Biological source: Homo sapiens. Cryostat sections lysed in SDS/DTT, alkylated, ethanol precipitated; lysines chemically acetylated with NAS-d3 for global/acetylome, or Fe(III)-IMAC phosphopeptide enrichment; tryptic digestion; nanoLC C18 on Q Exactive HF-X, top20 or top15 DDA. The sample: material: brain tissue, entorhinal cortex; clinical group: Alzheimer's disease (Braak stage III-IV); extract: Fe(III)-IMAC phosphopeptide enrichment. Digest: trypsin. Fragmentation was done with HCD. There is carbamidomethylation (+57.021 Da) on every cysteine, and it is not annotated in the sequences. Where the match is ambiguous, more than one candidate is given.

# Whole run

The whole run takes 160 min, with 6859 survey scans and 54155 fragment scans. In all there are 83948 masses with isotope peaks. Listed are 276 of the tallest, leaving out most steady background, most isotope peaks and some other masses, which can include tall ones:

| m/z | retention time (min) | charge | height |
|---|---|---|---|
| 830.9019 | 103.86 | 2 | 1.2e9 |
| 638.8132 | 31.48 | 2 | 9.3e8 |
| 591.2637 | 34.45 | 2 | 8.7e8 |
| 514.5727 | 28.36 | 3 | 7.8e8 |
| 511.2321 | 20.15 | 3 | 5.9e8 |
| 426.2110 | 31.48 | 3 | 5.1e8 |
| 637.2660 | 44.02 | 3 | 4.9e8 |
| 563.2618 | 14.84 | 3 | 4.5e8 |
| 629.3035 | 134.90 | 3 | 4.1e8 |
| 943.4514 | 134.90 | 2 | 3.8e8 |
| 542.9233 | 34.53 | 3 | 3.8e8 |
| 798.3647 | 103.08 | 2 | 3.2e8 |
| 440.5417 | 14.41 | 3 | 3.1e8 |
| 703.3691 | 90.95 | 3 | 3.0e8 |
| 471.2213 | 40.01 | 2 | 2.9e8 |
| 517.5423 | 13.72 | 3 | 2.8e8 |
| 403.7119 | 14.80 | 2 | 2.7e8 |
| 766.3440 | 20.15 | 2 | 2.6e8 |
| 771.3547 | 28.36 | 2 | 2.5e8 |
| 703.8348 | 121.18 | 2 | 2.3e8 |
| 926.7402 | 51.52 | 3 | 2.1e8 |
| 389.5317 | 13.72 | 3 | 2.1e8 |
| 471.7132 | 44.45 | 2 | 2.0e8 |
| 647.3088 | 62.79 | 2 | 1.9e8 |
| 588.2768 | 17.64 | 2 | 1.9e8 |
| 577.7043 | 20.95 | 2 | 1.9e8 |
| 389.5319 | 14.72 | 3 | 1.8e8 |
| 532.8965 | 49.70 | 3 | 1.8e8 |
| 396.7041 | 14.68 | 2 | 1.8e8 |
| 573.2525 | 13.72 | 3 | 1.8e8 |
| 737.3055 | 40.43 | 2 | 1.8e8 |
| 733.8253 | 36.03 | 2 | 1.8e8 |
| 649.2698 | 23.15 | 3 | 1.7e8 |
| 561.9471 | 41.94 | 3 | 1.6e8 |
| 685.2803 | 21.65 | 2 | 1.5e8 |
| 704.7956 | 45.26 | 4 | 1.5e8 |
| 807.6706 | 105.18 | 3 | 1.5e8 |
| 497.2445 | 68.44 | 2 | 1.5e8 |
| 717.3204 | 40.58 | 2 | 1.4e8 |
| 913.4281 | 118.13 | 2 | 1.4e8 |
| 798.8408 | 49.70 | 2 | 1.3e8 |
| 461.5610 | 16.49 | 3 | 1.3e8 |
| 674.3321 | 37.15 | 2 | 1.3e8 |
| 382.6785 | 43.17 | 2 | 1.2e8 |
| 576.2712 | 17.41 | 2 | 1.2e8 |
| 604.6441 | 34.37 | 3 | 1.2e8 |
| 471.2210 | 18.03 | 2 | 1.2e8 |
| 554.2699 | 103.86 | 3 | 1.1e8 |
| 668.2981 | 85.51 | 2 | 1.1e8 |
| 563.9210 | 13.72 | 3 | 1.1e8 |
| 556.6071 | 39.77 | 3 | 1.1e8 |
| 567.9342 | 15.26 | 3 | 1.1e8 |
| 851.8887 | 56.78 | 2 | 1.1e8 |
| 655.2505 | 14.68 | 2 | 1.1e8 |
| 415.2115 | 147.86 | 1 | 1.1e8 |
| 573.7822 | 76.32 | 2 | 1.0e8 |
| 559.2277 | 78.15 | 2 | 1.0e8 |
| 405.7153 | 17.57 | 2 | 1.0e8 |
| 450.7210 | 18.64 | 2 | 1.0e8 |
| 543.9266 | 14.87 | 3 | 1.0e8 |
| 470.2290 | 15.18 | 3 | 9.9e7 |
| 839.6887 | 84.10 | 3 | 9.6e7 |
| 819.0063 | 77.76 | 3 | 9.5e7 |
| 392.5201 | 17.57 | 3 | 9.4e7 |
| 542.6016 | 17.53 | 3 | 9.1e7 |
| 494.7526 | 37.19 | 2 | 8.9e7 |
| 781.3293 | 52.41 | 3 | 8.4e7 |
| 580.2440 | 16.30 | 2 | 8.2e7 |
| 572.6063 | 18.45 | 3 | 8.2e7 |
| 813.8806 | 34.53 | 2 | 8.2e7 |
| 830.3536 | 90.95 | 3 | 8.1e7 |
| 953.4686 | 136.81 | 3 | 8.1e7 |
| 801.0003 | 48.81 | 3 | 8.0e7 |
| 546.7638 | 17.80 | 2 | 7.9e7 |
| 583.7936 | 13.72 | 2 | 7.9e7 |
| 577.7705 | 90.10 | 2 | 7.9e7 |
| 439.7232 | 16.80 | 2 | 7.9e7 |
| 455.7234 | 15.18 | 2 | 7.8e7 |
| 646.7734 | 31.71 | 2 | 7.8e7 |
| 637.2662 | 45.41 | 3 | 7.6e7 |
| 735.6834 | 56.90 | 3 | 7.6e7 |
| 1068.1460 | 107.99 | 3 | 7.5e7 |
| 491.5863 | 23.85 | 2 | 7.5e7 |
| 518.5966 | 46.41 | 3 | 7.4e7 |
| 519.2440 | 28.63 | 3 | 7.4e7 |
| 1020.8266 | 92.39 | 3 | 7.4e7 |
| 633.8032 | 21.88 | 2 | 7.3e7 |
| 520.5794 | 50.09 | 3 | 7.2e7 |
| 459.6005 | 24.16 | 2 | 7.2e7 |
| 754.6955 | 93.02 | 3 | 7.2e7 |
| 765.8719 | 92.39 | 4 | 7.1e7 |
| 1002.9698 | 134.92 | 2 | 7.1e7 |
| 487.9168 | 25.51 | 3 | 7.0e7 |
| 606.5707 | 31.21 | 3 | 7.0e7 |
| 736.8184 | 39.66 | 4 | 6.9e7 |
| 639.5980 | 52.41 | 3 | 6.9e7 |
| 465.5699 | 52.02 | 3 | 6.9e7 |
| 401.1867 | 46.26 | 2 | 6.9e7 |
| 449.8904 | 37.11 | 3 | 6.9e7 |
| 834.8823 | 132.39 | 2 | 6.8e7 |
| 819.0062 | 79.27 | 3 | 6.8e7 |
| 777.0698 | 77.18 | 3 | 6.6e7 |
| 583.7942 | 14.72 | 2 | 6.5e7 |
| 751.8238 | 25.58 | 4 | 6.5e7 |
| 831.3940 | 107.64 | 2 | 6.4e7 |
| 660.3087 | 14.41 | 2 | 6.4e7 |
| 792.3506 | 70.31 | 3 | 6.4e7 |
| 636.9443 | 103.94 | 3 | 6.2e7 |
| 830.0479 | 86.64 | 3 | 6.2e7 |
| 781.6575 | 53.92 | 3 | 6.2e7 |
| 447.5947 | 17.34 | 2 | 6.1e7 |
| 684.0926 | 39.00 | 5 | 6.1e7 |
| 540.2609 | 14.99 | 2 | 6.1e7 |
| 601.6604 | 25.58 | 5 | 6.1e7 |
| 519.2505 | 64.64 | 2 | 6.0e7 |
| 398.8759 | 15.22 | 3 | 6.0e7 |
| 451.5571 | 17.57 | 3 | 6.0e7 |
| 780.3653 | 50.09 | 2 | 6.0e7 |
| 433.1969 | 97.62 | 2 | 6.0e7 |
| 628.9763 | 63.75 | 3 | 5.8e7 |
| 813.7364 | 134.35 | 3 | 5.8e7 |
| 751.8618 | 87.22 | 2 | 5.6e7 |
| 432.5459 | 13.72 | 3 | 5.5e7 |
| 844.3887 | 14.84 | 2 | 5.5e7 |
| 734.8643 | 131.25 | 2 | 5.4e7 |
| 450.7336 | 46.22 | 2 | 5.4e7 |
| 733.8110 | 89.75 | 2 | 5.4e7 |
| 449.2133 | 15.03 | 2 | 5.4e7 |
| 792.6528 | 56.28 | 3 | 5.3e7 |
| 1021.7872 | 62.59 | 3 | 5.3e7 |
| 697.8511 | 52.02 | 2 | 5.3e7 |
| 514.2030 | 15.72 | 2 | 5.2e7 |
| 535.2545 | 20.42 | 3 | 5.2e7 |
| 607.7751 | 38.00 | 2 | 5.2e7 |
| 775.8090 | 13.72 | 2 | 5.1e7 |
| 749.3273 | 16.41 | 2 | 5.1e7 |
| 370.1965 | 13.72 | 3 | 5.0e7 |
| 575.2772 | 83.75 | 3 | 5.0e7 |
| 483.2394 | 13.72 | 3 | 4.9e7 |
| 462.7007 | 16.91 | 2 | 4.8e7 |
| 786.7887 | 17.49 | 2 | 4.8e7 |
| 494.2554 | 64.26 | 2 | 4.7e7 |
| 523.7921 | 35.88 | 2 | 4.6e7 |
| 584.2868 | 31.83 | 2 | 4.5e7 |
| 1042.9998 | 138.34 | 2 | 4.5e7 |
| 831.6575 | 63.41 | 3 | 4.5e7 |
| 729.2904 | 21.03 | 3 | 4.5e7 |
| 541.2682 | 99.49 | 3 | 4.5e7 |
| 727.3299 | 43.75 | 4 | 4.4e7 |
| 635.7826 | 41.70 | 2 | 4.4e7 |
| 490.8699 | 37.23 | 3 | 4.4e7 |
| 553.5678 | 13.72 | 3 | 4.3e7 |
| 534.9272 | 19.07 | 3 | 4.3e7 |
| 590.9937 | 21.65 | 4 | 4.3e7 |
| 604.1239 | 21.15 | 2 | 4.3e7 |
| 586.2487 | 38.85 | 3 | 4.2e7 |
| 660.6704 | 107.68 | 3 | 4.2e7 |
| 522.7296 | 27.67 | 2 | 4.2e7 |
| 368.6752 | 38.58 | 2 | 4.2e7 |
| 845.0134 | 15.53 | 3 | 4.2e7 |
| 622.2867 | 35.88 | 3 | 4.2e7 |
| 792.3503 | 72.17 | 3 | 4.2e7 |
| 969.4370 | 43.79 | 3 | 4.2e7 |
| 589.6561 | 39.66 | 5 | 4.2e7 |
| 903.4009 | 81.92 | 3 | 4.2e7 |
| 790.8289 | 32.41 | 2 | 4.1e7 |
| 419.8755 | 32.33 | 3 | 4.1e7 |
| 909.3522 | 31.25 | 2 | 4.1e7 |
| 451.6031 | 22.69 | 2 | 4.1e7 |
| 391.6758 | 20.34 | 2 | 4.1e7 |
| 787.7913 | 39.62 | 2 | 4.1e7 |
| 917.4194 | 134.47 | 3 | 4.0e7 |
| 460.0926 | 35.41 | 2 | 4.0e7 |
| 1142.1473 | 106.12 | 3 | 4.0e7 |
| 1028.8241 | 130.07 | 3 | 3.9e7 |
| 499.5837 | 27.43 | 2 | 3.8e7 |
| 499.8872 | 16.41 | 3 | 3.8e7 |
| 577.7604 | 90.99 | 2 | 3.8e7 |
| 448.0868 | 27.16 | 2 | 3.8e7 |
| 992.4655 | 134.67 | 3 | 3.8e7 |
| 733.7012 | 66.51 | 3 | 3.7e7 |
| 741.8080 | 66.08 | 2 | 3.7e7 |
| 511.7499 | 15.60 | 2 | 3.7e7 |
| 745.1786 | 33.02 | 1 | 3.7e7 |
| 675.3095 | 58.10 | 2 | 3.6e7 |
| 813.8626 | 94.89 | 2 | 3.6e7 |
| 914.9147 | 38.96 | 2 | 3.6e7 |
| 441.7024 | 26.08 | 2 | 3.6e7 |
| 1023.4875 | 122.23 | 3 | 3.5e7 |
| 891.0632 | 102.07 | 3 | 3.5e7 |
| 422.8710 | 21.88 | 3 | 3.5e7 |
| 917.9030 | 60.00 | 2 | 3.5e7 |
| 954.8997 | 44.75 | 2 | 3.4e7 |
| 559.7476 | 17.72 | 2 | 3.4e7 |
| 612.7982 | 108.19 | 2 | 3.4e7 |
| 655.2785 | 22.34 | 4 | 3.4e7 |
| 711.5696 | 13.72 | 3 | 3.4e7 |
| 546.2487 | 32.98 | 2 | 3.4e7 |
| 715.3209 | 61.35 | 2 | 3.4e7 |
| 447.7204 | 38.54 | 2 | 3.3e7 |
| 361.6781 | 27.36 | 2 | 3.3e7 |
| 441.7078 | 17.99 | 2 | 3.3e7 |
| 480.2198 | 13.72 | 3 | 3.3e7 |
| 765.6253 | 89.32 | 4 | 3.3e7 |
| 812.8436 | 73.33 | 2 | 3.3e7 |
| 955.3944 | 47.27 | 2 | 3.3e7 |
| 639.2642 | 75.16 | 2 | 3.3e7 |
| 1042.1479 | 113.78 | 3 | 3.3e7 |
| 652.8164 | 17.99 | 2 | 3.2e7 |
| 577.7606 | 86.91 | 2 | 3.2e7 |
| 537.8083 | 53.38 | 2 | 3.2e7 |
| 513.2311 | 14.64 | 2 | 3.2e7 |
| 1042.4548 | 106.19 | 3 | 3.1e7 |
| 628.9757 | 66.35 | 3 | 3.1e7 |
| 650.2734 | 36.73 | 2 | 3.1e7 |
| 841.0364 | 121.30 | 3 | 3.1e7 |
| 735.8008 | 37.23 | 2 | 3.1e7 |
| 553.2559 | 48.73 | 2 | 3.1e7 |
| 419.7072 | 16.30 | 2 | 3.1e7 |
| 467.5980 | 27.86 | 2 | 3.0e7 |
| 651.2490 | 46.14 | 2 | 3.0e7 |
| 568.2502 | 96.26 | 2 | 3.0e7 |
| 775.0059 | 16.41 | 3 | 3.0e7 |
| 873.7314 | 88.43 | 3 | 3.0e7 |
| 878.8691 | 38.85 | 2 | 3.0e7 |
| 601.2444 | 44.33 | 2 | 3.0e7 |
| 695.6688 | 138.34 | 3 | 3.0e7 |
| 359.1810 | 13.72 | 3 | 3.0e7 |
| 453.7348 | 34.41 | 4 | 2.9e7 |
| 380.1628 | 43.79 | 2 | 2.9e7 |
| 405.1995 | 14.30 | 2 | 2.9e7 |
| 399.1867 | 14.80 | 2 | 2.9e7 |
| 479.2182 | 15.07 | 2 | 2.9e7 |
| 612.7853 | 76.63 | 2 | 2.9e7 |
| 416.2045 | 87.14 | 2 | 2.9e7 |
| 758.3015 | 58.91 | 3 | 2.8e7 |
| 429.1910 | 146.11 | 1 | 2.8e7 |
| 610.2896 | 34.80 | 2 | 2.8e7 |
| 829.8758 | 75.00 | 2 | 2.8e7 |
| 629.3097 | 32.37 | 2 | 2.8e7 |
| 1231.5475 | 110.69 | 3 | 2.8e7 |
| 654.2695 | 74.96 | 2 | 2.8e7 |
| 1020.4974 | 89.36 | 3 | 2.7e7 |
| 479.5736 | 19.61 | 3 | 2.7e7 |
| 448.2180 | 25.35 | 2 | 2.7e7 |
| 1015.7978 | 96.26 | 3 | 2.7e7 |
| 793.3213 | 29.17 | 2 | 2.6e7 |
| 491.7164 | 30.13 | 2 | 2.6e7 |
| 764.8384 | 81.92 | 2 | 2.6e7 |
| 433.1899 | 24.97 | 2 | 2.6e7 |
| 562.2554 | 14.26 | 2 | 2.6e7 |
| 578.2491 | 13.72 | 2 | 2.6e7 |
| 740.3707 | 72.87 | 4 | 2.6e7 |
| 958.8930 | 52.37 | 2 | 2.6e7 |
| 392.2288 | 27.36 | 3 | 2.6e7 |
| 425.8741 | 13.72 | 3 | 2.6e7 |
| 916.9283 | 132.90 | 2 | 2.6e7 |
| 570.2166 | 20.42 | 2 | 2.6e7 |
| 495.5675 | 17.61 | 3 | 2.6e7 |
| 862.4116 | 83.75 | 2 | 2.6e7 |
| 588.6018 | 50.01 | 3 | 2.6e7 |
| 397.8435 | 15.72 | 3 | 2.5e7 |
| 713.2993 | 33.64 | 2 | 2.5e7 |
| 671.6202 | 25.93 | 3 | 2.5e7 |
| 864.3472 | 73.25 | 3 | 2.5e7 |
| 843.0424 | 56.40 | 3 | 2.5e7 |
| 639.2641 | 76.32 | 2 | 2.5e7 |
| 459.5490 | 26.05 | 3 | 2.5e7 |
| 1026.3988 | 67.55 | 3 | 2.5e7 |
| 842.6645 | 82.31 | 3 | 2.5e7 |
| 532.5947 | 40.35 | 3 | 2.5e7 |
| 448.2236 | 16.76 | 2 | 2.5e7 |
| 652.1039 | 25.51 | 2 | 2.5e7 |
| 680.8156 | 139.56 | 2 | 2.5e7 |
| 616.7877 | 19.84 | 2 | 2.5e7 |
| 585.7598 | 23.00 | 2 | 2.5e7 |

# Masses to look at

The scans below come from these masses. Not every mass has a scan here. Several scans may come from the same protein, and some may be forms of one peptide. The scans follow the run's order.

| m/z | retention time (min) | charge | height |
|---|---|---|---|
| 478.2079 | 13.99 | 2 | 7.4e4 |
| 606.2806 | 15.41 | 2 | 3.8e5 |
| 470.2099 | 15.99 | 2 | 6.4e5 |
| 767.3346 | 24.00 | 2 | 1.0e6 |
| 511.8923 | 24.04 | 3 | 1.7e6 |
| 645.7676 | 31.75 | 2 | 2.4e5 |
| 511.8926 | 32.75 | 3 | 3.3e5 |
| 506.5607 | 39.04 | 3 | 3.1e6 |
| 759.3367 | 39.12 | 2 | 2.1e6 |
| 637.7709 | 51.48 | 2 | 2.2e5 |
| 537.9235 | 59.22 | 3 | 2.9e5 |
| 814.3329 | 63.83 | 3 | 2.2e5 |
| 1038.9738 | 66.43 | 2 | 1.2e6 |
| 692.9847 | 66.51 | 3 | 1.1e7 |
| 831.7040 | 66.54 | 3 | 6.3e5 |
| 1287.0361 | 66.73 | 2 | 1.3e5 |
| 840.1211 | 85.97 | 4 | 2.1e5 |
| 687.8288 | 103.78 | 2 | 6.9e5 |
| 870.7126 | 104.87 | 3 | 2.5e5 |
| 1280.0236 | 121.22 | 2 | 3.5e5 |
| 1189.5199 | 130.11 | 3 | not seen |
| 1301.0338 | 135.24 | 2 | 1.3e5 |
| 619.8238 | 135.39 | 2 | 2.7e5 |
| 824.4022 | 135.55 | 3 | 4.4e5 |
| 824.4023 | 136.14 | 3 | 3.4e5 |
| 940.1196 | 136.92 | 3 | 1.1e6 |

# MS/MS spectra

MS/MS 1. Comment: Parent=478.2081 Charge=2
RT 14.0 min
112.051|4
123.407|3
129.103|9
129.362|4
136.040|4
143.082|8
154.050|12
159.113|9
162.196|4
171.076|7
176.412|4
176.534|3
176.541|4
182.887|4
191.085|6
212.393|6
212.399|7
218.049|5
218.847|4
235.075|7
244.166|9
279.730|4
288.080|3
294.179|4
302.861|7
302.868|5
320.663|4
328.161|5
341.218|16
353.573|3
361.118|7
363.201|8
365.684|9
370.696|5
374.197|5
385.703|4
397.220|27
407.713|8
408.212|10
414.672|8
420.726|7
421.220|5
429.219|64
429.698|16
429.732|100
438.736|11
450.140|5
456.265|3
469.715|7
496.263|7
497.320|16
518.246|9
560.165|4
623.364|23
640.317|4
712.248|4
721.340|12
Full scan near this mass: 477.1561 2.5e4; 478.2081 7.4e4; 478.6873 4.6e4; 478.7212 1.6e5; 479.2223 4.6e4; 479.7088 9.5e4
Leading candidate: SM(+15.99)GS(+79.97)PRPK
Chance of being right: 0.99
Next best: none in contention
Source protein: Beta-adducin (ADD2, P35612)
Fragment matches:
129.10,y(1)-18
171.08,b(2)-64
235.08,b(2)
244.17,y(2)
361.12,b(4)-98
385.70,y(7)-98^2
429.22,parent-98^2
497.32,y(4)
623.36,y(6)-98
712.25,b(6)
721.34,y(6)

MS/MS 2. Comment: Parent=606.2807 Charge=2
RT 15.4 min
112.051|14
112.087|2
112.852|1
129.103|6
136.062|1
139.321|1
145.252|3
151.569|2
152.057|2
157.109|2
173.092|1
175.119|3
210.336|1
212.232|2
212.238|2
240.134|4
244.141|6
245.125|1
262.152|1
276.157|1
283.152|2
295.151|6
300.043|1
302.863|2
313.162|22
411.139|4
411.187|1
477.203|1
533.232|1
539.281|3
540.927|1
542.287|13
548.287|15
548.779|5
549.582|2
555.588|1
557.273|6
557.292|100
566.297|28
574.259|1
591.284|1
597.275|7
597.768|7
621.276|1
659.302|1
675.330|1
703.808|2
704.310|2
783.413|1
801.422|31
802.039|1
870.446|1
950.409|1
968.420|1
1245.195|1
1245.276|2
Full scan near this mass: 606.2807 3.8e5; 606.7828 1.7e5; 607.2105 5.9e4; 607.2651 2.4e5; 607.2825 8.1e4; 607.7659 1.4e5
Leading candidate: RSS(+79.97)PINSQSR
Chance of being right: 0.99
Next best: none in contention
Source protein: Protein unc-80 homolog (UNC80, Q8N2C7)
Fragment matches:
112.09,R-17 immonium
157.11,y(1)-18
175.12,y(1)
244.14,b(2)
245.13,y(2)-17
262.15,y(2)
313.16,b(3)-98
411.14,b(3)
557.29,parent-98^2
574.26,y(5)-17
591.28,y(5)
597.28,parent-18^2
597.77,parent-17^2
621.28,b(5)
783.41,y(7)-18
801.42,y(7)
870.45,y(8)-98
950.41,b(8)
968.42,y(8)

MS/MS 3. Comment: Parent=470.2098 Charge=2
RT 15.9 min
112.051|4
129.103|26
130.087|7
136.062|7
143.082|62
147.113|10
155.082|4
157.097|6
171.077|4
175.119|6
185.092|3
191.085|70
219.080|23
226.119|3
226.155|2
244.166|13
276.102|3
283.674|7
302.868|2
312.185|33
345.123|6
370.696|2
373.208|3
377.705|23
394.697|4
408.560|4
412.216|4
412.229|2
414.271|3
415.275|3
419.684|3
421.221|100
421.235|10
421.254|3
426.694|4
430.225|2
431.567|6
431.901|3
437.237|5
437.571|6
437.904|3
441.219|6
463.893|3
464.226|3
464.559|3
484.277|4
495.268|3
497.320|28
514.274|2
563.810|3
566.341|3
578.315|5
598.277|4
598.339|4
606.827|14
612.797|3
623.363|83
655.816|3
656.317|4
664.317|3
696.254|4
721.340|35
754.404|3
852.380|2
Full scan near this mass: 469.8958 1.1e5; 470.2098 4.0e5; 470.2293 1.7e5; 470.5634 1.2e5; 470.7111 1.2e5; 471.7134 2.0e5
Compared with scan 1, the neutral mass is about 16.00 Da lighter. The peaks in common include scan 1's y(2), y(4) and y(6). Moved by the same mass: scan 1's b(2) to 219.08, b(6) to 696.25.
Leading candidate: SMGS(+79.97)PRPK
Chance of being right: 0.99
Next best: none in contention
Source protein: Beta-adducin (ADD2, P35612)
Fragment matches:
129.10,y(1)-18
130.09,y(1)-17
147.11,y(1)
191.09,a(2)
219.08,b(2)
226.16,y(2)-18
244.17,y(2)
276.10,b(3)
283.67,y(5)-98^2
312.19,y(6)-98^2
345.12,b(4)-98
377.71,y(7)-98^2
421.22,parent-98^2
426.69,y(7)^2
497.32,y(4)
566.34,y(5)-98
598.28,b(6)-98
623.36,y(6)-98
664.32,y(5)
696.25,b(6)
721.34,y(6)
754.40,y(7)-98
852.38,y(7)

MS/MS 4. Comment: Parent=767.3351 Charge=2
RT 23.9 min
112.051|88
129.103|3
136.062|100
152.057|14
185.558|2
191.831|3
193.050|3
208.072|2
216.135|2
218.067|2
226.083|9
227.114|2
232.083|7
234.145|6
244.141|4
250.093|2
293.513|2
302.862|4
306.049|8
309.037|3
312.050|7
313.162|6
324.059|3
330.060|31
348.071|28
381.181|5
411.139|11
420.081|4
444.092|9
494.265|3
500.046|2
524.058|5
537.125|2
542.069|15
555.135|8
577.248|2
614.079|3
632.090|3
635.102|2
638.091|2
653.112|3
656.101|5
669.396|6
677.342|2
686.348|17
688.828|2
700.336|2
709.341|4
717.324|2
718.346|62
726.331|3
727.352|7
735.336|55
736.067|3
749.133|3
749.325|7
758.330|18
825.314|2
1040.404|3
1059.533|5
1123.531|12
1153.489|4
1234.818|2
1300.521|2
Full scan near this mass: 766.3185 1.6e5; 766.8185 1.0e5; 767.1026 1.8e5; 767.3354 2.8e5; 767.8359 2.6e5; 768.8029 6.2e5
Leading candidate: SRS(+79.97)PSTESQLM(+15.99)SK
Chance of being right: 0.98
Next best: none in contention
Source protein: Beta-adducin (ADD2, P35612)
Fragment matches:
129.10,y(1)-18
216.14,y(2)-18
227.11,b(2)-17
234.15,y(2)
244.14,b(2)
313.16,b(3)-98
381.18,y(3)
411.14,b(3)
494.27,y(4)
577.25,b(10)^2
718.35,parent-98^2
735.34,parent-64^2
758.33,parent-18^2
825.31,b(7)
1040.40,b(9)
1059.53,y(10)-64
1123.53,y(10)
1153.49,b(10)
1300.52,b(11)

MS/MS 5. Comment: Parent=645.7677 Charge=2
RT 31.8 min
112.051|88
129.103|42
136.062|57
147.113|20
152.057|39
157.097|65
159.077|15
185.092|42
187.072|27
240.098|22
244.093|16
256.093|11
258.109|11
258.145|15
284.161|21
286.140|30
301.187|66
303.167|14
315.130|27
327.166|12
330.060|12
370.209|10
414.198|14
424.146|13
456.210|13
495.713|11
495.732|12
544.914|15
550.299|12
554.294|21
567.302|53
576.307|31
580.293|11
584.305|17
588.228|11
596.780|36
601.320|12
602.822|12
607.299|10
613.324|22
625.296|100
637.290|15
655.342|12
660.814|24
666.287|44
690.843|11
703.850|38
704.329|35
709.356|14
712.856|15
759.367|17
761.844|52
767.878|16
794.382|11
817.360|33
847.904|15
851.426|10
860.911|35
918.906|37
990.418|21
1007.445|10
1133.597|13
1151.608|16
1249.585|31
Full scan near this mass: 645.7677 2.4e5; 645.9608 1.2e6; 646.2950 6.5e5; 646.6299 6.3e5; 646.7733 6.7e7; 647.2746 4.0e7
Leading candidate: SPS(+79.97)TESQLM(+15.99)SK
Chance of being right: 0.50
Next best: SPST(+79.97)ESQLM(+15.99)SK, 0.30; S(+79.97)PSTESQLM(+15.99)SK, 0.10
Source protein: Beta-adducin (ADD2, P35612)
Fragment matches (best match):
129.10,y(1)-18
147.11,y(1)
157.10,a(2)
185.09,b(2)
596.78,parent-98^2
709.36,y(6)

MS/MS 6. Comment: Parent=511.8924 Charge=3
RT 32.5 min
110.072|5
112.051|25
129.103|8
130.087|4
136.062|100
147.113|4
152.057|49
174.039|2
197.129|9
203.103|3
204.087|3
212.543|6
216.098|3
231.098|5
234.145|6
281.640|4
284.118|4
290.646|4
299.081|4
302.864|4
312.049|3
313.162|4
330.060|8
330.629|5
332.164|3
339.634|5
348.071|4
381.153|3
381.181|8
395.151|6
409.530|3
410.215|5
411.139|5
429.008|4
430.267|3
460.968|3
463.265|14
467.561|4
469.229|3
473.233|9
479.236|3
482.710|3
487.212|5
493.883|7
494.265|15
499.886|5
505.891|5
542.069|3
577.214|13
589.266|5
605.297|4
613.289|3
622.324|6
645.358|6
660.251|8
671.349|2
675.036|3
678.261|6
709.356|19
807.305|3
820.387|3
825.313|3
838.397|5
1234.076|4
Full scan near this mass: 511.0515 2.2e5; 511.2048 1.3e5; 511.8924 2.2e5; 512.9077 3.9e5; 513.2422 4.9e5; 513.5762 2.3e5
The same neutral mass as scan 4, at another charge, but 9 min later. Shared peaks include that scan's b(3), b(7), y(2), y(3) and y(4).
Leading candidate: SRS(+79.97)PSTESQLM(+15.99)SK
Chance of being right: 0.75
Next best: S(+79.97)RSPSTESQLM(+15.99)SK, 0.20
Source protein: Beta-adducin (ADD2, P35612)
Fragment matches (best match):
129.10,y(1)-18
130.09,y(1)-17
147.11,y(1)
234.15,y(2)
313.16,b(3)-98
339.63,b(6)-18^2
381.18,y(3)
410.22,b(4)-98
411.14,b(3)
430.27,y(4)-64
479.24,parent-98^3
494.27,y(4)
505.89,parent-18^3
577.21,b(5)-18
605.30,y(5)-17
622.32,y(5)
645.36,y(6)-64
678.26,b(6)-18
709.36,y(6)
807.31,b(7)-18
820.39,y(7)-18
825.31,b(7)
838.40,y(7)

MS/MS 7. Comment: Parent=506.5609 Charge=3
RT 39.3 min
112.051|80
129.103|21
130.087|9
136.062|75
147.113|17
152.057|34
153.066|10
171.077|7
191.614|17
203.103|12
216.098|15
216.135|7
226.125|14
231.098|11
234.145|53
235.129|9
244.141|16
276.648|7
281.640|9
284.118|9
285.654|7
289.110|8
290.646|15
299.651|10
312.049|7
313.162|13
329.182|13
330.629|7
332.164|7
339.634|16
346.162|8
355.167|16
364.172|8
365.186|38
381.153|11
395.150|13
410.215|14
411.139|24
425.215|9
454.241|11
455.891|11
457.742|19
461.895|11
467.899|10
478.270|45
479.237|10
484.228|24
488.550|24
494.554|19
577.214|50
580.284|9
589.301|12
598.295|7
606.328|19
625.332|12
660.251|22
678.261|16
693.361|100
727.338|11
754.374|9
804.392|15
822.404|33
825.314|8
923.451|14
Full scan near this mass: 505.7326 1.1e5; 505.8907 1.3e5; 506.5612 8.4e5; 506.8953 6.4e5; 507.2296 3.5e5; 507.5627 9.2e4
Against scan 4, the neutral mass is about 15.99 Da lighter. Recurring here: that scan's b(2), b(3), b(7) and y(2). Shifted by that mass: scan 4's y(3) to 365.19, y(4) to 478.27.
Leading candidate: SRS(+79.97)PSTESQLMSK
Chance of being right: 0.95
Next best: none in contention
Source protein: Beta-adducin (ADD2, P35612)
Fragment matches:
129.10,y(1)-18
130.09,y(1)-17
147.11,y(1)
203.10,int(TE-28)
216.10,int(SQ)
216.14,y(2)-18
231.10,int(TE)
234.15,y(2)
244.14,b(2)
289.11,b(5)-18^2
299.65,b(6)-98^2
313.16,b(3)-98
329.18,int(SQL)
332.16,int(LMS)
339.63,b(6)-18^2
364.17,b(7)-98^2
365.19,y(3)
410.22,b(4)-98
411.14,b(3)
478.27,y(4)
577.21,b(5)-18
589.30,y(5)-17
598.30,b(6)-98
606.33,y(5)
678.26,b(6)-18
693.36,y(6)
727.34,b(7)-98
804.39,y(7)-18
822.40,y(7)
825.31,b(7)
923.45,y(8)

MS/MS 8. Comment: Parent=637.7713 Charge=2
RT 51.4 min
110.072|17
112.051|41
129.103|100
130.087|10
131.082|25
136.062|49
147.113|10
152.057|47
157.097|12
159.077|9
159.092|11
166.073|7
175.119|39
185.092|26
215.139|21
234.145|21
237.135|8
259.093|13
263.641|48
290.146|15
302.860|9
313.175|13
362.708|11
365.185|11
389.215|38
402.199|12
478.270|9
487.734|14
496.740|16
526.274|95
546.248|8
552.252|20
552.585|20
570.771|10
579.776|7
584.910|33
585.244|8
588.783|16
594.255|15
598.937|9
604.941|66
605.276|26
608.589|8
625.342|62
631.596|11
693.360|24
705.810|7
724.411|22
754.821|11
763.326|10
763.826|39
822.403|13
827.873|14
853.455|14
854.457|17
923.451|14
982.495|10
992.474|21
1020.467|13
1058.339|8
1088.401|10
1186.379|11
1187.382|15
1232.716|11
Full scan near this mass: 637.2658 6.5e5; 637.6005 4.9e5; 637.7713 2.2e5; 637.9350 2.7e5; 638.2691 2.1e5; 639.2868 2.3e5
Against scan 7, this peptide measures about 243.13 Da lighter. The peaks in common include scan 7's y(1), y(2), y(3), y(4), y(6), y(7) and y(8).
Leading candidate: SPS(+79.97)TESQLMSK
Chance of being right: 0.98
Next best: none in contention
Source protein: Beta-adducin (ADD2, P35612)
Fragment matches:
129.10,y(1)-18
130.09,y(1)-17
147.11,y(1)
157.10,a(2)
185.09,b(2)
234.15,y(2)
365.19,y(3)
478.27,y(4)
496.74,y(9)-98^2
585.24,y(10)-18^2
588.78,parent-98^2
594.26,y(10)^2
693.36,y(6)
822.40,y(7)
923.45,y(8)
992.47,y(9)-98

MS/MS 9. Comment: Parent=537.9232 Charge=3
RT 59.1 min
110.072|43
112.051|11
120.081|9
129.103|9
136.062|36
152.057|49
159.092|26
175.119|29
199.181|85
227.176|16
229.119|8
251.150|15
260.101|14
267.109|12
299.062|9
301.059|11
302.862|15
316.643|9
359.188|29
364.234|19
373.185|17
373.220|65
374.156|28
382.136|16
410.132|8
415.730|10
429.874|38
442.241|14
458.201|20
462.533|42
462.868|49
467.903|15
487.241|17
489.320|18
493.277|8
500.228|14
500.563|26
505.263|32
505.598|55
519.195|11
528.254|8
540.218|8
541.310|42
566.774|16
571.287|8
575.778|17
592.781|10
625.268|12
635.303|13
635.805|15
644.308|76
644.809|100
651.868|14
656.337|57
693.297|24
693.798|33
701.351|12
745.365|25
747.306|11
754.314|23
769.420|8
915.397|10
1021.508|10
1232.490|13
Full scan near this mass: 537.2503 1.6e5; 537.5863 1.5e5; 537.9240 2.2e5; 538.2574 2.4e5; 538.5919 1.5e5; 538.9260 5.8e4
Leading candidate: LLHEDHLDVS(+79.97)PTR
Chance of being right: 0.99
Next best: none in contention
Source protein: Protein unc-80 homolog (UNC80, Q8N2C7)
Fragment matches:
110.07,H immonium
175.12,y(1)
199.18,a(2)
227.18,b(2)
229.12,int(LD)
251.15,int(LH)
267.11,int(HE)
364.23,b(3)
373.19,b(6)^2
373.22,y(3)
382.14,int(HED)
442.24,y(4)-98
462.53,y(11)^3
462.87,y(11)^3 isotope
487.24,b(8)^2
493.28,b(4)
500.23,y(12)^3
505.26,parent-98^3
505.60,parent-98^3 isotope
519.20,int(HEDH)
540.22,y(4)
541.31,y(5)-98
571.29,b(10)-98^2
575.78,y(10)-98^2
644.31,y(11)-98^2
644.81,y(11)-98^2 isotope
656.34,y(6)-98
693.30,y(11)^2
693.80,y(11)^2 isotope
745.37,b(6)
754.31,y(6)
769.42,y(7)-98
1021.51,y(9)-98

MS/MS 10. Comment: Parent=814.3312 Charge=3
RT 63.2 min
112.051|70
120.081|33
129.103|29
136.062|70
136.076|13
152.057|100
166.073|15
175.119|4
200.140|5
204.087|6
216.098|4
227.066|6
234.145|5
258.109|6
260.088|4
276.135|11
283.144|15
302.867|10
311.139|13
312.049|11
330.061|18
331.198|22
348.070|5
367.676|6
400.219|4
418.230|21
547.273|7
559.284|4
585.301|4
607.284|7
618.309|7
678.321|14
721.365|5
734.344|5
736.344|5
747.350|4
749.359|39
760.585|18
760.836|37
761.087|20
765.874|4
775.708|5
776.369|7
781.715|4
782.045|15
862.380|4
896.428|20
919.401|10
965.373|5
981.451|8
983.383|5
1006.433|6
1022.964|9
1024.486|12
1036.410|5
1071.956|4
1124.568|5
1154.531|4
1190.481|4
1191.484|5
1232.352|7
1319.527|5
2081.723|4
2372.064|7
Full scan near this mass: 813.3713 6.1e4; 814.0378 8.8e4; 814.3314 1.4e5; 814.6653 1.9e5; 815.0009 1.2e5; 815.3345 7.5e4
Leading candidate: RTEGYAAFQEDS(+79.97)SGDEAESPSK
Chance of being right: 0.95
Next best: none in contention
Source protein: RalA-binding protein 1 (RALBP1, Q15311)
Fragment matches:
120.08,F immonium
129.10,y(1)-18
136.08,Y immonium
234.15,y(2)
260.09,int(SGD)
331.20,y(3)
400.22,y(4)-18
418.23,y(4)
547.27,y(5)
607.28,b(5)
618.31,y(6)
678.32,b(6)
721.37,a(7)
747.35,y(7)
749.36,b(7)
862.38,y(8)
896.43,b(8)
919.40,y(9)
1006.43,y(10)
1024.49,b(9)
1190.48,y(12)-98
1191.48,y(12)-98 isotope
1319.53,y(13)-98

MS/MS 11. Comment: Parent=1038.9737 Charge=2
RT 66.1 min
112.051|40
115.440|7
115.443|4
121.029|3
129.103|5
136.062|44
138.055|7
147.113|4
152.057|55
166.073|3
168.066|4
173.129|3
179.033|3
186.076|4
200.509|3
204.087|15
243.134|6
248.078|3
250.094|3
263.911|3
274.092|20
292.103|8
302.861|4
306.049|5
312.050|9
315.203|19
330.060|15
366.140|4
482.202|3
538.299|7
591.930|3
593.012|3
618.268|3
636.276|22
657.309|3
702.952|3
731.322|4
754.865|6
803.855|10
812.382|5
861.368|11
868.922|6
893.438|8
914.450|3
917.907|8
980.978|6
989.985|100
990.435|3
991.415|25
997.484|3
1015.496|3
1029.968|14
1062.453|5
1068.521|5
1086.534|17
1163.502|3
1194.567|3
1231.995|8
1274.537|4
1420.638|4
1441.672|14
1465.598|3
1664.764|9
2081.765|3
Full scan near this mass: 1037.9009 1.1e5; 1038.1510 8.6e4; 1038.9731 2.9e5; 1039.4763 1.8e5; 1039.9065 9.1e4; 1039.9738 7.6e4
Leading candidate: LELDGEKETAPEEPGS(+79.97)PAK
Chance of being right: 0.99
Next best: none in contention
Source protein: Beta-adducin (ADD2, P35612)
Fragment matches:
129.10,y(1)-18
147.11,y(1)
243.13,b(2)
315.20,y(3)
482.20,y(4)
538.30,y(6)-98
618.27,y(6)-18
636.28,y(6)
657.31,b(6)
754.87,y(15)-98^2
803.86,y(15)^2
812.38,y(16)-98^2
861.37,y(16)^2
868.92,y(17)-98^2
893.44,y(9)-98
914.45,b(8)
917.91,y(17)^2
989.99,parent-98^2
991.42,y(9)
997.48,b(9)-18
1015.50,b(9)
1029.97,parent-18^2
1062.45,y(10)
1068.52,b(10)-18
1086.53,b(10)
1163.50,y(11)
1194.57,y(12)-98
1274.54,y(12)-18
1420.64,y(13)
1441.67,b(13)
1664.76,b(16)-98

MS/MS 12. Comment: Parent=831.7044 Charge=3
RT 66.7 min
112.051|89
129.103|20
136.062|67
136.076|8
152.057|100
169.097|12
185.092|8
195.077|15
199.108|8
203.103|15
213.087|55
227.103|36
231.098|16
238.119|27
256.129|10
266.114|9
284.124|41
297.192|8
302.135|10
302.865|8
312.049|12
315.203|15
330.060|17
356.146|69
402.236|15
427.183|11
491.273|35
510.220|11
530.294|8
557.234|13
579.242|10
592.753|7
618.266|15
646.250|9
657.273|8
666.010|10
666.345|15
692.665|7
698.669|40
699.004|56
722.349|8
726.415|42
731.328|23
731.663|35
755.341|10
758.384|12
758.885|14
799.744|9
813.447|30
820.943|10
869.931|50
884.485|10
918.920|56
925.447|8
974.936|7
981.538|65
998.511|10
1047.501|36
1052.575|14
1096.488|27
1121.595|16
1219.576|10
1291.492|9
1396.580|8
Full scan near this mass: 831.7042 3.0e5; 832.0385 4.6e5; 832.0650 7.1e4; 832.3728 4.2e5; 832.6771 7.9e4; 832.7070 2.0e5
Leading candidate: ETAPEEPGS(+79.97)PAKS(+79.97)APASPVQSPAK
Chance of being right: 0.99
Next best: none in contention
Source protein: Beta-adducin (ADD2, P35612)
Fragment matches:
129.10,y(1)-18
169.10,int(AP)
185.09,int(SP)
199.11,int(PE-28)
203.10,a(2)
213.09,b(2)-18
227.10,int(PE)
231.10,b(2)
238.12,int(PAS-18)
256.13,int(PAS)
284.12,b(3)-18
297.19,y(3)-18
302.14,b(3)
315.20,y(3)
356.15,int(PEE)
402.24,y(4)
427.18,int(APEE)
491.27,y(10)^2
510.22,b(5)-18
530.29,y(5)
618.27,int(PGS(+79.97)PAK)
657.27,b(6)
726.42,y(7)
731.33,y(21)^3
731.66,y(21)^3 isotope
758.38,y(15)^2
758.89,y(15)^2 isotope
813.45,y(8)
869.93,y(18)-98^2
884.49,y(9)
918.92,y(18)^2
974.94,y(19)-17^2
981.54,y(10)
1047.50,y(21)-98^2
1052.58,y(11)
1096.49,y(21)^2
1121.60,y(12)-98
1219.58,y(12)

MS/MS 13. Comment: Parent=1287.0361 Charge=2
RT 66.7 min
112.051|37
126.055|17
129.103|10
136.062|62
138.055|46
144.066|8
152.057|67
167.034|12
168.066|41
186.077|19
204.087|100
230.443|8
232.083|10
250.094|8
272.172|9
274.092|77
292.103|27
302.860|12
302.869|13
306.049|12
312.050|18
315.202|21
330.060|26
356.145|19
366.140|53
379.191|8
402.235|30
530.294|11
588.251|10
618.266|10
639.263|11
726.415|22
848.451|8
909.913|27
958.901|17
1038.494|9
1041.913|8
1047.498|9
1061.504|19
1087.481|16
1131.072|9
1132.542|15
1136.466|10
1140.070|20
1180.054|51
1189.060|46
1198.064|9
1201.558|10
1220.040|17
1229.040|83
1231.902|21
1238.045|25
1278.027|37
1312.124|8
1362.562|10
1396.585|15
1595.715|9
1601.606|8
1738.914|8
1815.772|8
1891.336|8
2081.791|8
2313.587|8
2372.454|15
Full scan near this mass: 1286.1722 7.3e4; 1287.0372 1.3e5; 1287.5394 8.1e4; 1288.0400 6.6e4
Relative to scan 12, this peptide measures about 79.97 Da heavier. Shared peaks include that scan's y(3), y(4), y(5) and y(7). Moved by the same mass, divided by the ion's charge: scan 12's y(10) to 1061.50, y(11) to 1132.54, y(18)^2 to 958.90, y(21)^2 to 1136.47.
Leading candidate: ETAPEEPGS(+79.97)PAKS(+79.97)APAS(+79.97)PVQSPAK
Chance of being right: 0.85
Next best: none in contention
Source protein: Beta-adducin (ADD2, P35612)
Fragment matches:
129.10,y(1)-18
315.20,y(3)
402.24,y(4)
530.29,y(5)
639.26,b(6)-18
726.42,y(7)
909.91,y(18)-98^2
958.90,y(18)^2
1061.50,y(10)
1087.48,y(21)-98^2
1132.54,y(11)
1136.47,y(21)^2
1201.56,y(12)-98
1238.05,parent-98^2
1278.03,parent-18^2
1595.72,y(15)

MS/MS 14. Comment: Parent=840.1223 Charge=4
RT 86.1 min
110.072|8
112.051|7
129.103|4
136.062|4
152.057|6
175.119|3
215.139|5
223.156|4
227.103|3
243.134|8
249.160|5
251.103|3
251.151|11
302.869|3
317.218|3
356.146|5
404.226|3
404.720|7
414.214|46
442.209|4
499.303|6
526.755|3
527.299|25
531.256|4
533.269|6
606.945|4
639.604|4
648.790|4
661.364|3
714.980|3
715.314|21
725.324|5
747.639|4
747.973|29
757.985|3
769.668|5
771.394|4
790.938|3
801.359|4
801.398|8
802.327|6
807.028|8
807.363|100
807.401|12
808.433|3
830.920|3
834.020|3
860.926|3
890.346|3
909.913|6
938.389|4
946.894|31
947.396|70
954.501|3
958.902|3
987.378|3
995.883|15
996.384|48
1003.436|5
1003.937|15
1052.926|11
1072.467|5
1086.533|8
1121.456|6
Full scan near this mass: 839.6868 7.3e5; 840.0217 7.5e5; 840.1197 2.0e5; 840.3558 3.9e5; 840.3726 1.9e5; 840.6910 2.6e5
Leading candidate: unknown

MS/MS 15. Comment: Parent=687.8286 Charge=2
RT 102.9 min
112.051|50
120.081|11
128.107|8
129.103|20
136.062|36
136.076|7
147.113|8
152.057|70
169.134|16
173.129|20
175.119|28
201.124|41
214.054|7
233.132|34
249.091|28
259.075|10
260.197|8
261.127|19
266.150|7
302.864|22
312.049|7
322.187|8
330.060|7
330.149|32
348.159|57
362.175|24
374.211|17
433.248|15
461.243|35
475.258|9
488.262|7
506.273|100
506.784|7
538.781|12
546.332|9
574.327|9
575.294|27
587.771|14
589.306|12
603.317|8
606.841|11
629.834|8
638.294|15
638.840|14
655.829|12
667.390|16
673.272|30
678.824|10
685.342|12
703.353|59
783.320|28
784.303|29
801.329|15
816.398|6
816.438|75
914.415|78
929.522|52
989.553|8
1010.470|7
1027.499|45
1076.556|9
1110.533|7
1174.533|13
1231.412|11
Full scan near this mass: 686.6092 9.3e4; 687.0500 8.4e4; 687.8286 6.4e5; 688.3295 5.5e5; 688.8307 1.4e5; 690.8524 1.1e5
Leading candidate: VTM(+15.99)ILQS(+79.97)PSFR
Chance of being right: 0.95
Next best: none in contention
Source protein: Beta-adducin (ADD2, P35612)
Fragment matches:
120.08,F immonium
173.13,a(2)
175.12,y(1)
201.12,b(2)
233.13,int(M(+15.99)I-28)
249.09,int(TM(+15.99))
261.13,int(M(+15.99)I)
322.19,y(2)
330.15,b(3)-18
348.16,b(3)
362.18,int(TM(+15.99)I)
374.21,int(M(+15.99)IL)
433.25,a(4)
461.24,b(4)
475.26,int(TM(+15.99)IL)
488.26,y(4)-18
506.27,y(4)
538.78,y(9)-98^2
546.33,a(5)
574.33,b(5)
575.29,y(5)-98
587.77,y(9)^2
589.31,y(10)-98^2
638.29,y(10)^2
638.84,parent-98^2
655.83,parent-64^2
673.27,y(5)
678.82,parent-18^2
703.35,y(6)-98
783.32,y(6)-18
784.30,y(6)-17
801.33,y(6)
816.44,y(7)-98
914.42,y(7)
929.52,y(8)-98
1010.47,y(8)-17
1027.50,y(8)
1076.56,y(9)-98
1110.53,y(9)-64
1174.53,y(9)

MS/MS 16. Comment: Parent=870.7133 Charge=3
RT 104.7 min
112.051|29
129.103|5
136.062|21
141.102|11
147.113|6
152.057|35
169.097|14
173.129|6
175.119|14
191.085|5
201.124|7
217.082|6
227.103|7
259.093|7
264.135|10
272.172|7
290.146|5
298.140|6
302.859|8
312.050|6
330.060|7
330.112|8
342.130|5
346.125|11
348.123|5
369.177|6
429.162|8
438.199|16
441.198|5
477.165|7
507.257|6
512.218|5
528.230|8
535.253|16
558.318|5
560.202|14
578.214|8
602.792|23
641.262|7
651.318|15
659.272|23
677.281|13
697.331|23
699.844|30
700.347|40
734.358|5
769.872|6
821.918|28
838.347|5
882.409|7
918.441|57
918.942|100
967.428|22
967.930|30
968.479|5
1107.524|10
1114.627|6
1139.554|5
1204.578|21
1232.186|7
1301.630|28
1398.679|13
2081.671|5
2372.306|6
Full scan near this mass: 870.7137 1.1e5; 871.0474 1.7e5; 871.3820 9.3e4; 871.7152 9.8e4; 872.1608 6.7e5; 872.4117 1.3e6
Leading candidate: MSEETVPEAAS(+79.97)PPPPQGQPYFDR
Chance of being right: 0.99
Next best: none in contention
Source protein: Beta-adducin (ADD2, P35612)
Fragment matches:
173.13,int(TV-28)
175.12,y(1)
191.09,a(2)
201.12,int(TV)
217.08,int(SE)
227.10,int(PE)
259.09,int(EE)
290.15,y(2)
298.14,int(PEA)
330.11,b(3)-18
346.13,int(SEE)
348.12,b(3)
369.18,int(PEAA)
477.17,b(4)
560.20,b(5)-18
578.21,b(5)
602.79,y(10)^2
651.32,y(11)^2
659.27,b(6)-18
677.28,b(6)
697.33,y(5)
699.84,y(12)^2
700.35,y(12)^2 isotope
734.36,y(13)-98^2
769.87,y(14)-98^2
882.41,y(7)
918.44,y(17)-98^2
918.94,y(17)-98^2 isotope
967.43,y(17)^2
967.93,y(17)^2 isotope
1107.52,y(9)
1204.58,y(10)
1301.63,y(11)
1398.68,y(12)

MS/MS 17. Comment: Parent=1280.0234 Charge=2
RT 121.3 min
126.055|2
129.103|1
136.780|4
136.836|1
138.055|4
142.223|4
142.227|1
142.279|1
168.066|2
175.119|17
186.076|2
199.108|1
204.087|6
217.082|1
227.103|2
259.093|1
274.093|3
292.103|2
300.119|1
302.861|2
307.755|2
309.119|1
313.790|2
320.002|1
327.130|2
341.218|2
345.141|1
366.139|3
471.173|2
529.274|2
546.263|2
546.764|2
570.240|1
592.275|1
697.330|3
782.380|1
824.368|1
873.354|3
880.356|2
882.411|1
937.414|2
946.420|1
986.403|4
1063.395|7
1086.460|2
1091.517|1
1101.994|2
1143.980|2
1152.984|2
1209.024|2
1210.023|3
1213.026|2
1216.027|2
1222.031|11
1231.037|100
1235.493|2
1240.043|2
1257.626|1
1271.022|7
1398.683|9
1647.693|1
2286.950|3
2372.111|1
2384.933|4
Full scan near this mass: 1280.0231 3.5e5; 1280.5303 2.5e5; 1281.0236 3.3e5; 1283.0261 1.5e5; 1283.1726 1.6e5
Leading candidate: SEET(+79.97)VPEAAS(+79.97)PPPPQGQPYFDR
Chance of being right: 0.35
Next best: S(+79.97)EETVPEAAS(+79.97)PPPPQGQPYFDR, 0.25
Source protein: Beta-adducin (ADD2, P35612), if the peptide is right
Fragment matches (best match):
175.12,y(1)
199.11,int(PE-28)
217.08,b(2)
227.10,int(PE)
259.09,int(EE)
697.33,y(5)
882.41,y(7)
1063.40,b(10)-98
1231.04,parent-98^2
1271.02,parent-18^2
1398.68,y(12)
2286.95,b(21)-98
2384.93,b(21)

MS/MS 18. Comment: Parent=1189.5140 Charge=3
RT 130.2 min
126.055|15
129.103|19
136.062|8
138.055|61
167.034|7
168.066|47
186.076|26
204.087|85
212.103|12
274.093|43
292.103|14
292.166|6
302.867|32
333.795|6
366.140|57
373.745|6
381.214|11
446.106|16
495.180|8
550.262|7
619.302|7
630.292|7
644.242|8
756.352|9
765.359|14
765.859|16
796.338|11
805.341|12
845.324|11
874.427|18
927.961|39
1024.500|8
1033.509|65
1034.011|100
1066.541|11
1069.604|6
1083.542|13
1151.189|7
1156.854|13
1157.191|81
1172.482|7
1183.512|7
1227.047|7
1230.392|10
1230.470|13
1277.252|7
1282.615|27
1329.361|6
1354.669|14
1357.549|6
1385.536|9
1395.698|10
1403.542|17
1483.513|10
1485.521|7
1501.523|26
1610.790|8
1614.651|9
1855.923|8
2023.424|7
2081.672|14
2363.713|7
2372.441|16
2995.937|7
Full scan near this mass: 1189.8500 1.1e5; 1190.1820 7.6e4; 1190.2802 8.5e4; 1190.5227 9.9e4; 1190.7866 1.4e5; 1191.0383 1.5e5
Leading candidate: GDEDT(+79.97)KDDSEETVPNPFSQLTDQELEEYKK
Chance of being right: 0.30
Next best: GDEDTKDDS(+79.97)EETVPNPFSQLTDQELEEYKK, 0.25; GDEDTKDDSEET(+79.97)VPNPFSQLTDQELEEYKK, 0.05
Source protein: Beta-adducin (ADD2, P35612), if the peptide is right
Fragment matches (best match):
129.10,y(1)-18
927.96,y(15)^2
1024.50,y(17)-18^2
1033.51,y(17)^2
1034.01,y(17)^2 isotope
1066.54,y(8)
1156.85,parent-98^3
1183.51,parent-18^3
1282.62,y(10)
1395.70,y(11)
1403.54,b(13)-98
1483.51,b(13)-18
1501.52,b(13)
1610.79,y(13)
1614.65,b(15)-98

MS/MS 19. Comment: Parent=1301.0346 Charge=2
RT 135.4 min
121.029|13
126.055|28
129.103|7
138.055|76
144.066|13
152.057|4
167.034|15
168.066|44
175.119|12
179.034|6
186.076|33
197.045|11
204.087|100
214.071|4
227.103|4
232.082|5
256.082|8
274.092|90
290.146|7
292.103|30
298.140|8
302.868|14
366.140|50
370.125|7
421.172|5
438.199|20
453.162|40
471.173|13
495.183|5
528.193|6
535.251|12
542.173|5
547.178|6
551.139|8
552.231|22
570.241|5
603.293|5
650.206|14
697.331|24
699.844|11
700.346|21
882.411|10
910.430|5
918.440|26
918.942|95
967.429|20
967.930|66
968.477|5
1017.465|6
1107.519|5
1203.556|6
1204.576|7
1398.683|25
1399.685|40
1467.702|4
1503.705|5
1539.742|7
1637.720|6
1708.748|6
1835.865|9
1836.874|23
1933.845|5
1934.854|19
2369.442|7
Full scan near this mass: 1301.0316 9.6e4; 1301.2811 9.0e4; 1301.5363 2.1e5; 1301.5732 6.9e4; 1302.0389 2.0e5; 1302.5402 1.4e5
Against scan 16, this peptide measures about 9.06 Da lighter. Recurring here: that scan's y(2), y(5), y(7), y(9), y(10), y(12), y(12)^2 and y(17)^2.
Leading candidate: (+42.01)-S(+79.97)EETVPEAAS(+79.97)PPPPQGQPYFDR
Chance of being right: 0.95
Next best: none in contention
Source protein: Beta-adducin (ADD2, P35612)
Fragment matches:
175.12,y(1)
290.15,y(2)
370.13,b(3)-98
471.17,b(4)-98
551.14,b(4)-18
570.24,b(5)-98
650.21,b(5)-18
697.33,y(5)
699.84,y(12)^2
882.41,y(7)
918.44,y(17)-98^2
967.43,y(17)^2
1107.52,y(9)
1204.58,y(10)
1398.68,y(12)
1399.69,y(12) isotope
1467.70,y(13)-98
1835.87,y(17)-98
1933.85,y(17)

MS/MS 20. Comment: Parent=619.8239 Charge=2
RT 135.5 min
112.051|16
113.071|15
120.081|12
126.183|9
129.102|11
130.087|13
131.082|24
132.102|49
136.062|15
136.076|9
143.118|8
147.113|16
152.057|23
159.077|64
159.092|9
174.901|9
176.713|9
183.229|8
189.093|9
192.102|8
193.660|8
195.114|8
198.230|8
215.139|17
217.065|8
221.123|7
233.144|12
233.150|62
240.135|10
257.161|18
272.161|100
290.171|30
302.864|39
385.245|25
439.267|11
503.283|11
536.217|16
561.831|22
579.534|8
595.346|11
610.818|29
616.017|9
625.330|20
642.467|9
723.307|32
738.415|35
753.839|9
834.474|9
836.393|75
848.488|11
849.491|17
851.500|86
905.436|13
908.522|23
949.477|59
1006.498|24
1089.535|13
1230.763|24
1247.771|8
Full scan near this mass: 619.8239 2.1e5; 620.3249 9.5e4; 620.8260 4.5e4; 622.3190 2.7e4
Leading candidate: KQS(+79.97)LGELIGTL
Chance of being right: 0.99
Next best: none in contention
Source protein: Triosephosphate isomerase (TPI1, P60174)
Fragment matches:
131.08,int(GT-28)
132.10,y(1)
159.08,int(GT)
215.14,y(2)-18
233.15,y(2)
240.14,b(2)-17
257.16,b(2)
272.16,y(3)-18
290.17,y(3)
385.25,y(4)-18
439.27,b(4)-98
610.82,parent-18^2
625.33,b(6)-98
723.31,b(6)
738.42,b(7)-98
836.39,b(7)
851.50,b(8)-98
908.52,b(9)-98
949.48,b(8)
1006.50,b(9)
1089.54,b(10)-18

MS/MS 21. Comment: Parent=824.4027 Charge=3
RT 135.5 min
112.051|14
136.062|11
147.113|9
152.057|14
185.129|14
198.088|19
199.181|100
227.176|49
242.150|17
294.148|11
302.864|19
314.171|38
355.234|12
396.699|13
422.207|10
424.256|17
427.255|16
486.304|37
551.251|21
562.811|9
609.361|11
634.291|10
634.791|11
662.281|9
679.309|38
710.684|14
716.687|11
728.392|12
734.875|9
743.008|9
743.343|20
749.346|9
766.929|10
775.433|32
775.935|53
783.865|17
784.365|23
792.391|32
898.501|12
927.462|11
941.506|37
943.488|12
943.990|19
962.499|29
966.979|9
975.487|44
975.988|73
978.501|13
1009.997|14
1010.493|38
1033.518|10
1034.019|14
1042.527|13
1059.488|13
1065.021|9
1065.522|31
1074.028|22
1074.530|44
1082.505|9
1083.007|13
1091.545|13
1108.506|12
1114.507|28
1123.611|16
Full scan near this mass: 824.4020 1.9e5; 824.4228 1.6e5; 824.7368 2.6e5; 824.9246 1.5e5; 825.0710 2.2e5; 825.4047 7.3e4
Leading candidate: ILQS(+79.97)PSFREELEGLIQEQM(+15.99)K
Chance of being right: 0.99
Next best: none in contention
Source protein: Beta-adducin (ADD2, P35612)
Fragment matches:
147.11,y(1)
199.18,a(2)
227.18,b(2)
242.15,int(LQ)
294.15,y(2)
355.23,b(3)
396.70,y(6)^2
422.21,y(3)
424.26,b(4)-98
551.25,y(4)
634.29,b(10)^2
634.79,b(10)^2 isotope
662.28,y(5)-17
679.31,y(5)
728.39,y(6)-64
734.88,b(13)-98^2
783.87,b(13)^2
784.37,b(13)^2 isotope
792.39,y(6)
898.50,y(8)-64
943.49,y(16)-64^2
943.99,y(16)-64^2 isotope
962.50,y(8)
966.98,y(16)-17^2
975.49,y(16)^2
975.99,y(16)^2 isotope
1010.00,y(17)-98^2
1074.03,y(18)-98^2
1074.53,y(18)-98^2 isotope
1091.55,y(9)
1114.51,y(18)-17^2

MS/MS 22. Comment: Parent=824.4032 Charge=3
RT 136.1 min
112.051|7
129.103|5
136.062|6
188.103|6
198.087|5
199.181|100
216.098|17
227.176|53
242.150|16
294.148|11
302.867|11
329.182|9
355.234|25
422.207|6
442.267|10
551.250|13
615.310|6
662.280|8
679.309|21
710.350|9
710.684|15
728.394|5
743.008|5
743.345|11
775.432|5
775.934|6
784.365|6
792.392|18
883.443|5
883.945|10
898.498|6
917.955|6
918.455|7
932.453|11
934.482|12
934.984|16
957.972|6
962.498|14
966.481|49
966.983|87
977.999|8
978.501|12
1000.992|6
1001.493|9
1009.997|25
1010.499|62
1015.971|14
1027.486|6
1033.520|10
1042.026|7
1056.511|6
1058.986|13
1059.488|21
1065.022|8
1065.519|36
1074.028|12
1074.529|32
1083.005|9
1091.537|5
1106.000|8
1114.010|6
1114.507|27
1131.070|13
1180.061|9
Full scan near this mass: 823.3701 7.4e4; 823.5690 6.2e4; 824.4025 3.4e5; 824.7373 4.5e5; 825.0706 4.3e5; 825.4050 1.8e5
The same precursor as scan 21. A modification may sit on another residue here, which would move the fragments between the two sites. Recurring here: that scan's b(3), y(2), y(3), y(4), y(5), y(6), y(8) and y(9).
Leading candidate: ILQSPS(+79.97)FREELEGLIQEQM(+15.99)K
Chance of being right: 0.99
Next best: none in contention
Source protein: Beta-adducin (ADD2, P35612)
Fragment matches:
129.10,y(1)-18
188.10,int(QS-28)
198.09,int(QS-18)
199.18,a(2)
216.10,int(QS)
227.18,b(2)
242.15,int(LQ)
294.15,y(2)
329.18,int(LQS)
355.23,b(3)
422.21,y(3)
442.27,b(4)
551.25,y(4)
615.31,y(5)-64
662.28,y(5)-17
679.31,y(5)
728.39,y(6)-64
792.39,y(6)
883.44,y(14)^2
883.95,y(14)^2 isotope
898.50,y(8)-64
917.96,y(15)-98^2
918.46,y(15)-98^2 isotope
962.50,y(8)
966.48,y(16)-98^2
966.98,y(16)-98^2 isotope
1010.00,y(17)-98^2
1058.99,y(17)^2
1059.49,y(17)^2 isotope
1074.03,y(18)-98^2
1091.54,y(9)
1114.01,y(18)-18^2
1114.51,y(18)-17^2

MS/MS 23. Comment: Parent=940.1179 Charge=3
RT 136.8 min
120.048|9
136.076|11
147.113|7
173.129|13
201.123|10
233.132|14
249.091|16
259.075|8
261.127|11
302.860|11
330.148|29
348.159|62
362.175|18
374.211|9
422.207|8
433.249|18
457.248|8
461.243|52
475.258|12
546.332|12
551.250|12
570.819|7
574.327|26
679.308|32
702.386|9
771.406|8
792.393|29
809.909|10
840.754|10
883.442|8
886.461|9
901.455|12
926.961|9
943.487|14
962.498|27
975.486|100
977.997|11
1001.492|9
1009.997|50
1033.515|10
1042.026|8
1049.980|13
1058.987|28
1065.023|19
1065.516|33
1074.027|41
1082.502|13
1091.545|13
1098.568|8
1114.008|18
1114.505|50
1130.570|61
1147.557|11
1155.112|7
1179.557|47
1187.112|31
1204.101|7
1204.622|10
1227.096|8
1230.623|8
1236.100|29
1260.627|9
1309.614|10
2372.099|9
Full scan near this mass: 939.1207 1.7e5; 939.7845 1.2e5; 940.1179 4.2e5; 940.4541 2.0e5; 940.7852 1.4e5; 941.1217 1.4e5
Relative to scan 22, this peptide measures about 347.14 Da heavier. Shared peaks include that scan's y(3), y(4), y(5), y(6), y(8), y(9), y(14)^2 and y(17)^2. Moved by the same mass: scan 22's b(2) to 574.33 (b(5) here), b(3) to 702.39 (b(6) here).
Leading candidate: VTM(+15.99)ILQS(+79.97)PSFREELEGLIQEQM(+15.99)K
Chance of being right: 0.99
Next best: none in contention
Source protein: Beta-adducin (ADD2, P35612)
Fragment matches:
147.11,y(1)
173.13,a(2)
201.12,b(2)
233.13,int(M(+15.99)I-28)
249.09,int(TM(+15.99))
261.13,int(M(+15.99)I)
330.15,b(3)-18
348.16,b(3)
362.18,int(TM(+15.99)I)
374.21,int(M(+15.99)IL)
422.21,y(3)
433.25,a(4)
461.24,b(4)
475.26,int(TM(+15.99)IL)
546.33,a(5)
551.25,y(4)
574.33,b(5)
679.31,y(5)
702.39,b(6)
771.41,b(7)-98
792.39,y(6)
809.91,y(13)^2
883.44,y(14)^2
926.96,y(15)^2
943.49,y(16)-64^2
962.50,y(8)
975.49,y(16)^2
1010.00,y(17)-98^2
1049.98,y(17)-18^2
1058.99,y(17)^2
1074.03,y(18)-98^2
1091.55,y(9)
1114.01,y(18)-18^2
1114.51,y(18)-17^2
1130.57,y(19)-98^2
1147.56,y(19)-64^2
1179.56,y(19)^2
1187.11,y(20)-98^2
1204.10,y(20)-64^2
1204.62,y(10)
1227.10,y(20)-18^2
1236.10,y(20)^2
1260.63,y(21)-98^2
1309.61,y(21)^2

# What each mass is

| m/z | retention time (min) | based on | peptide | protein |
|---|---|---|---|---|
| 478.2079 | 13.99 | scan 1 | SM(+15.99)GS(+79.97)PRPK | ADD2 |
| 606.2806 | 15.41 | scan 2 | RSS(+79.97)PINSQSR | UNC80 |
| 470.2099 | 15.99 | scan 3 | SMGS(+79.97)PRPK | ADD2 |
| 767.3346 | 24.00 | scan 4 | SRS(+79.97)PSTESQLM(+15.99)SK | ADD2 |
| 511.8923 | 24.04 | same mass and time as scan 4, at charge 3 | SRS(+79.97)PSTESQLM(+15.99)SK | ADD2 |
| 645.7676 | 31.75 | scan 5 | SPS(+79.97)TESQLM(+15.99)SK (site uncertain) | ADD2 |
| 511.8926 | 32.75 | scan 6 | SRS(+79.97)PSTESQLM(+15.99)SK (site uncertain) | ADD2 |
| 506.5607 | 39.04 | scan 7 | SRS(+79.97)PSTESQLMSK | ADD2 |
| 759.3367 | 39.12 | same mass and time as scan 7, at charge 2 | SRS(+79.97)PSTESQLMSK | ADD2 |
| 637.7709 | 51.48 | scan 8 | SPS(+79.97)TESQLMSK | ADD2 |
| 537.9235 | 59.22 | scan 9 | LLHEDHLDVS(+79.97)PTR | UNC80 |
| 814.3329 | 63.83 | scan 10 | RTEGYAAFQEDS(+79.97)SGDEAESPSK | RALBP1 |
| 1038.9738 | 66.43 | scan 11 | LELDGEKETAPEEPGS(+79.97)PAK | ADD2 |
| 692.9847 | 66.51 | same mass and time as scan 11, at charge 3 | LELDGEKETAPEEPGS(+79.97)PAK | ADD2 |
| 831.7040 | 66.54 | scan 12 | ETAPEEPGS(+79.97)PAKS(+79.97)APASPVQSPAK | ADD2 |
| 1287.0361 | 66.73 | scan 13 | ETAPEEPGS(+79.97)PAKS(+79.97)APAS(+79.97)PVQSPAK | ADD2 |
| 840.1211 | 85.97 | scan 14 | unassigned | - |
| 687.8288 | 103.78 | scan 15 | VTM(+15.99)ILQS(+79.97)PSFR | ADD2 |
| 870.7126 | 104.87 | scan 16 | MSEETVPEAAS(+79.97)PPPPQGQPYFDR | ADD2 |
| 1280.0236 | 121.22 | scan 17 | SEET(+79.97)VPEAAS(+79.97)PPPPQGQPYFDR (only a guess) | ADD2, if the peptide is right |
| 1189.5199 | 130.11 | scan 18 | GDEDT(+79.97)KDDSEETVPNPFSQLTDQELEEYKK (only a guess) | ADD2, if the peptide is right |
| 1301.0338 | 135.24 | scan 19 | (+42.01)-S(+79.97)EETVPEAAS(+79.97)PPPPQGQPYFDR | ADD2 |
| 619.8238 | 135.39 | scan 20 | KQS(+79.97)LGELIGTL | TPI1 |
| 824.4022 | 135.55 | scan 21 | ILQS(+79.97)PSFREELEGLIQEQM(+15.99)K | ADD2 |
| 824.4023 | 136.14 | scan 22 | ILQSPS(+79.97)FREELEGLIQEQM(+15.99)K | ADD2 |
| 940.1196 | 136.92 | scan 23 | VTM(+15.99)ILQS(+79.97)PSFREELEGLIQEQM(+15.99)K | ADD2 |

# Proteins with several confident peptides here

- Scans 1, 3, 4, 5, 6, 7, 8, 11, 12, 13, 15, 16, 19, 21, 22 and 23: 10 peptides of Beta-adducin (ADD2, P35612). These scans cover residues 1-23, 54-76, 452-459, 528-540 and 577-607 of its 726 residues. Scans 17 and 18 may belong here too.
- Scans 2 and 9: 2 peptides of Protein unc-80 homolog (UNC80, Q8N2C7). These scans cover residues 244-253 and 477-489 of its 3258 residues.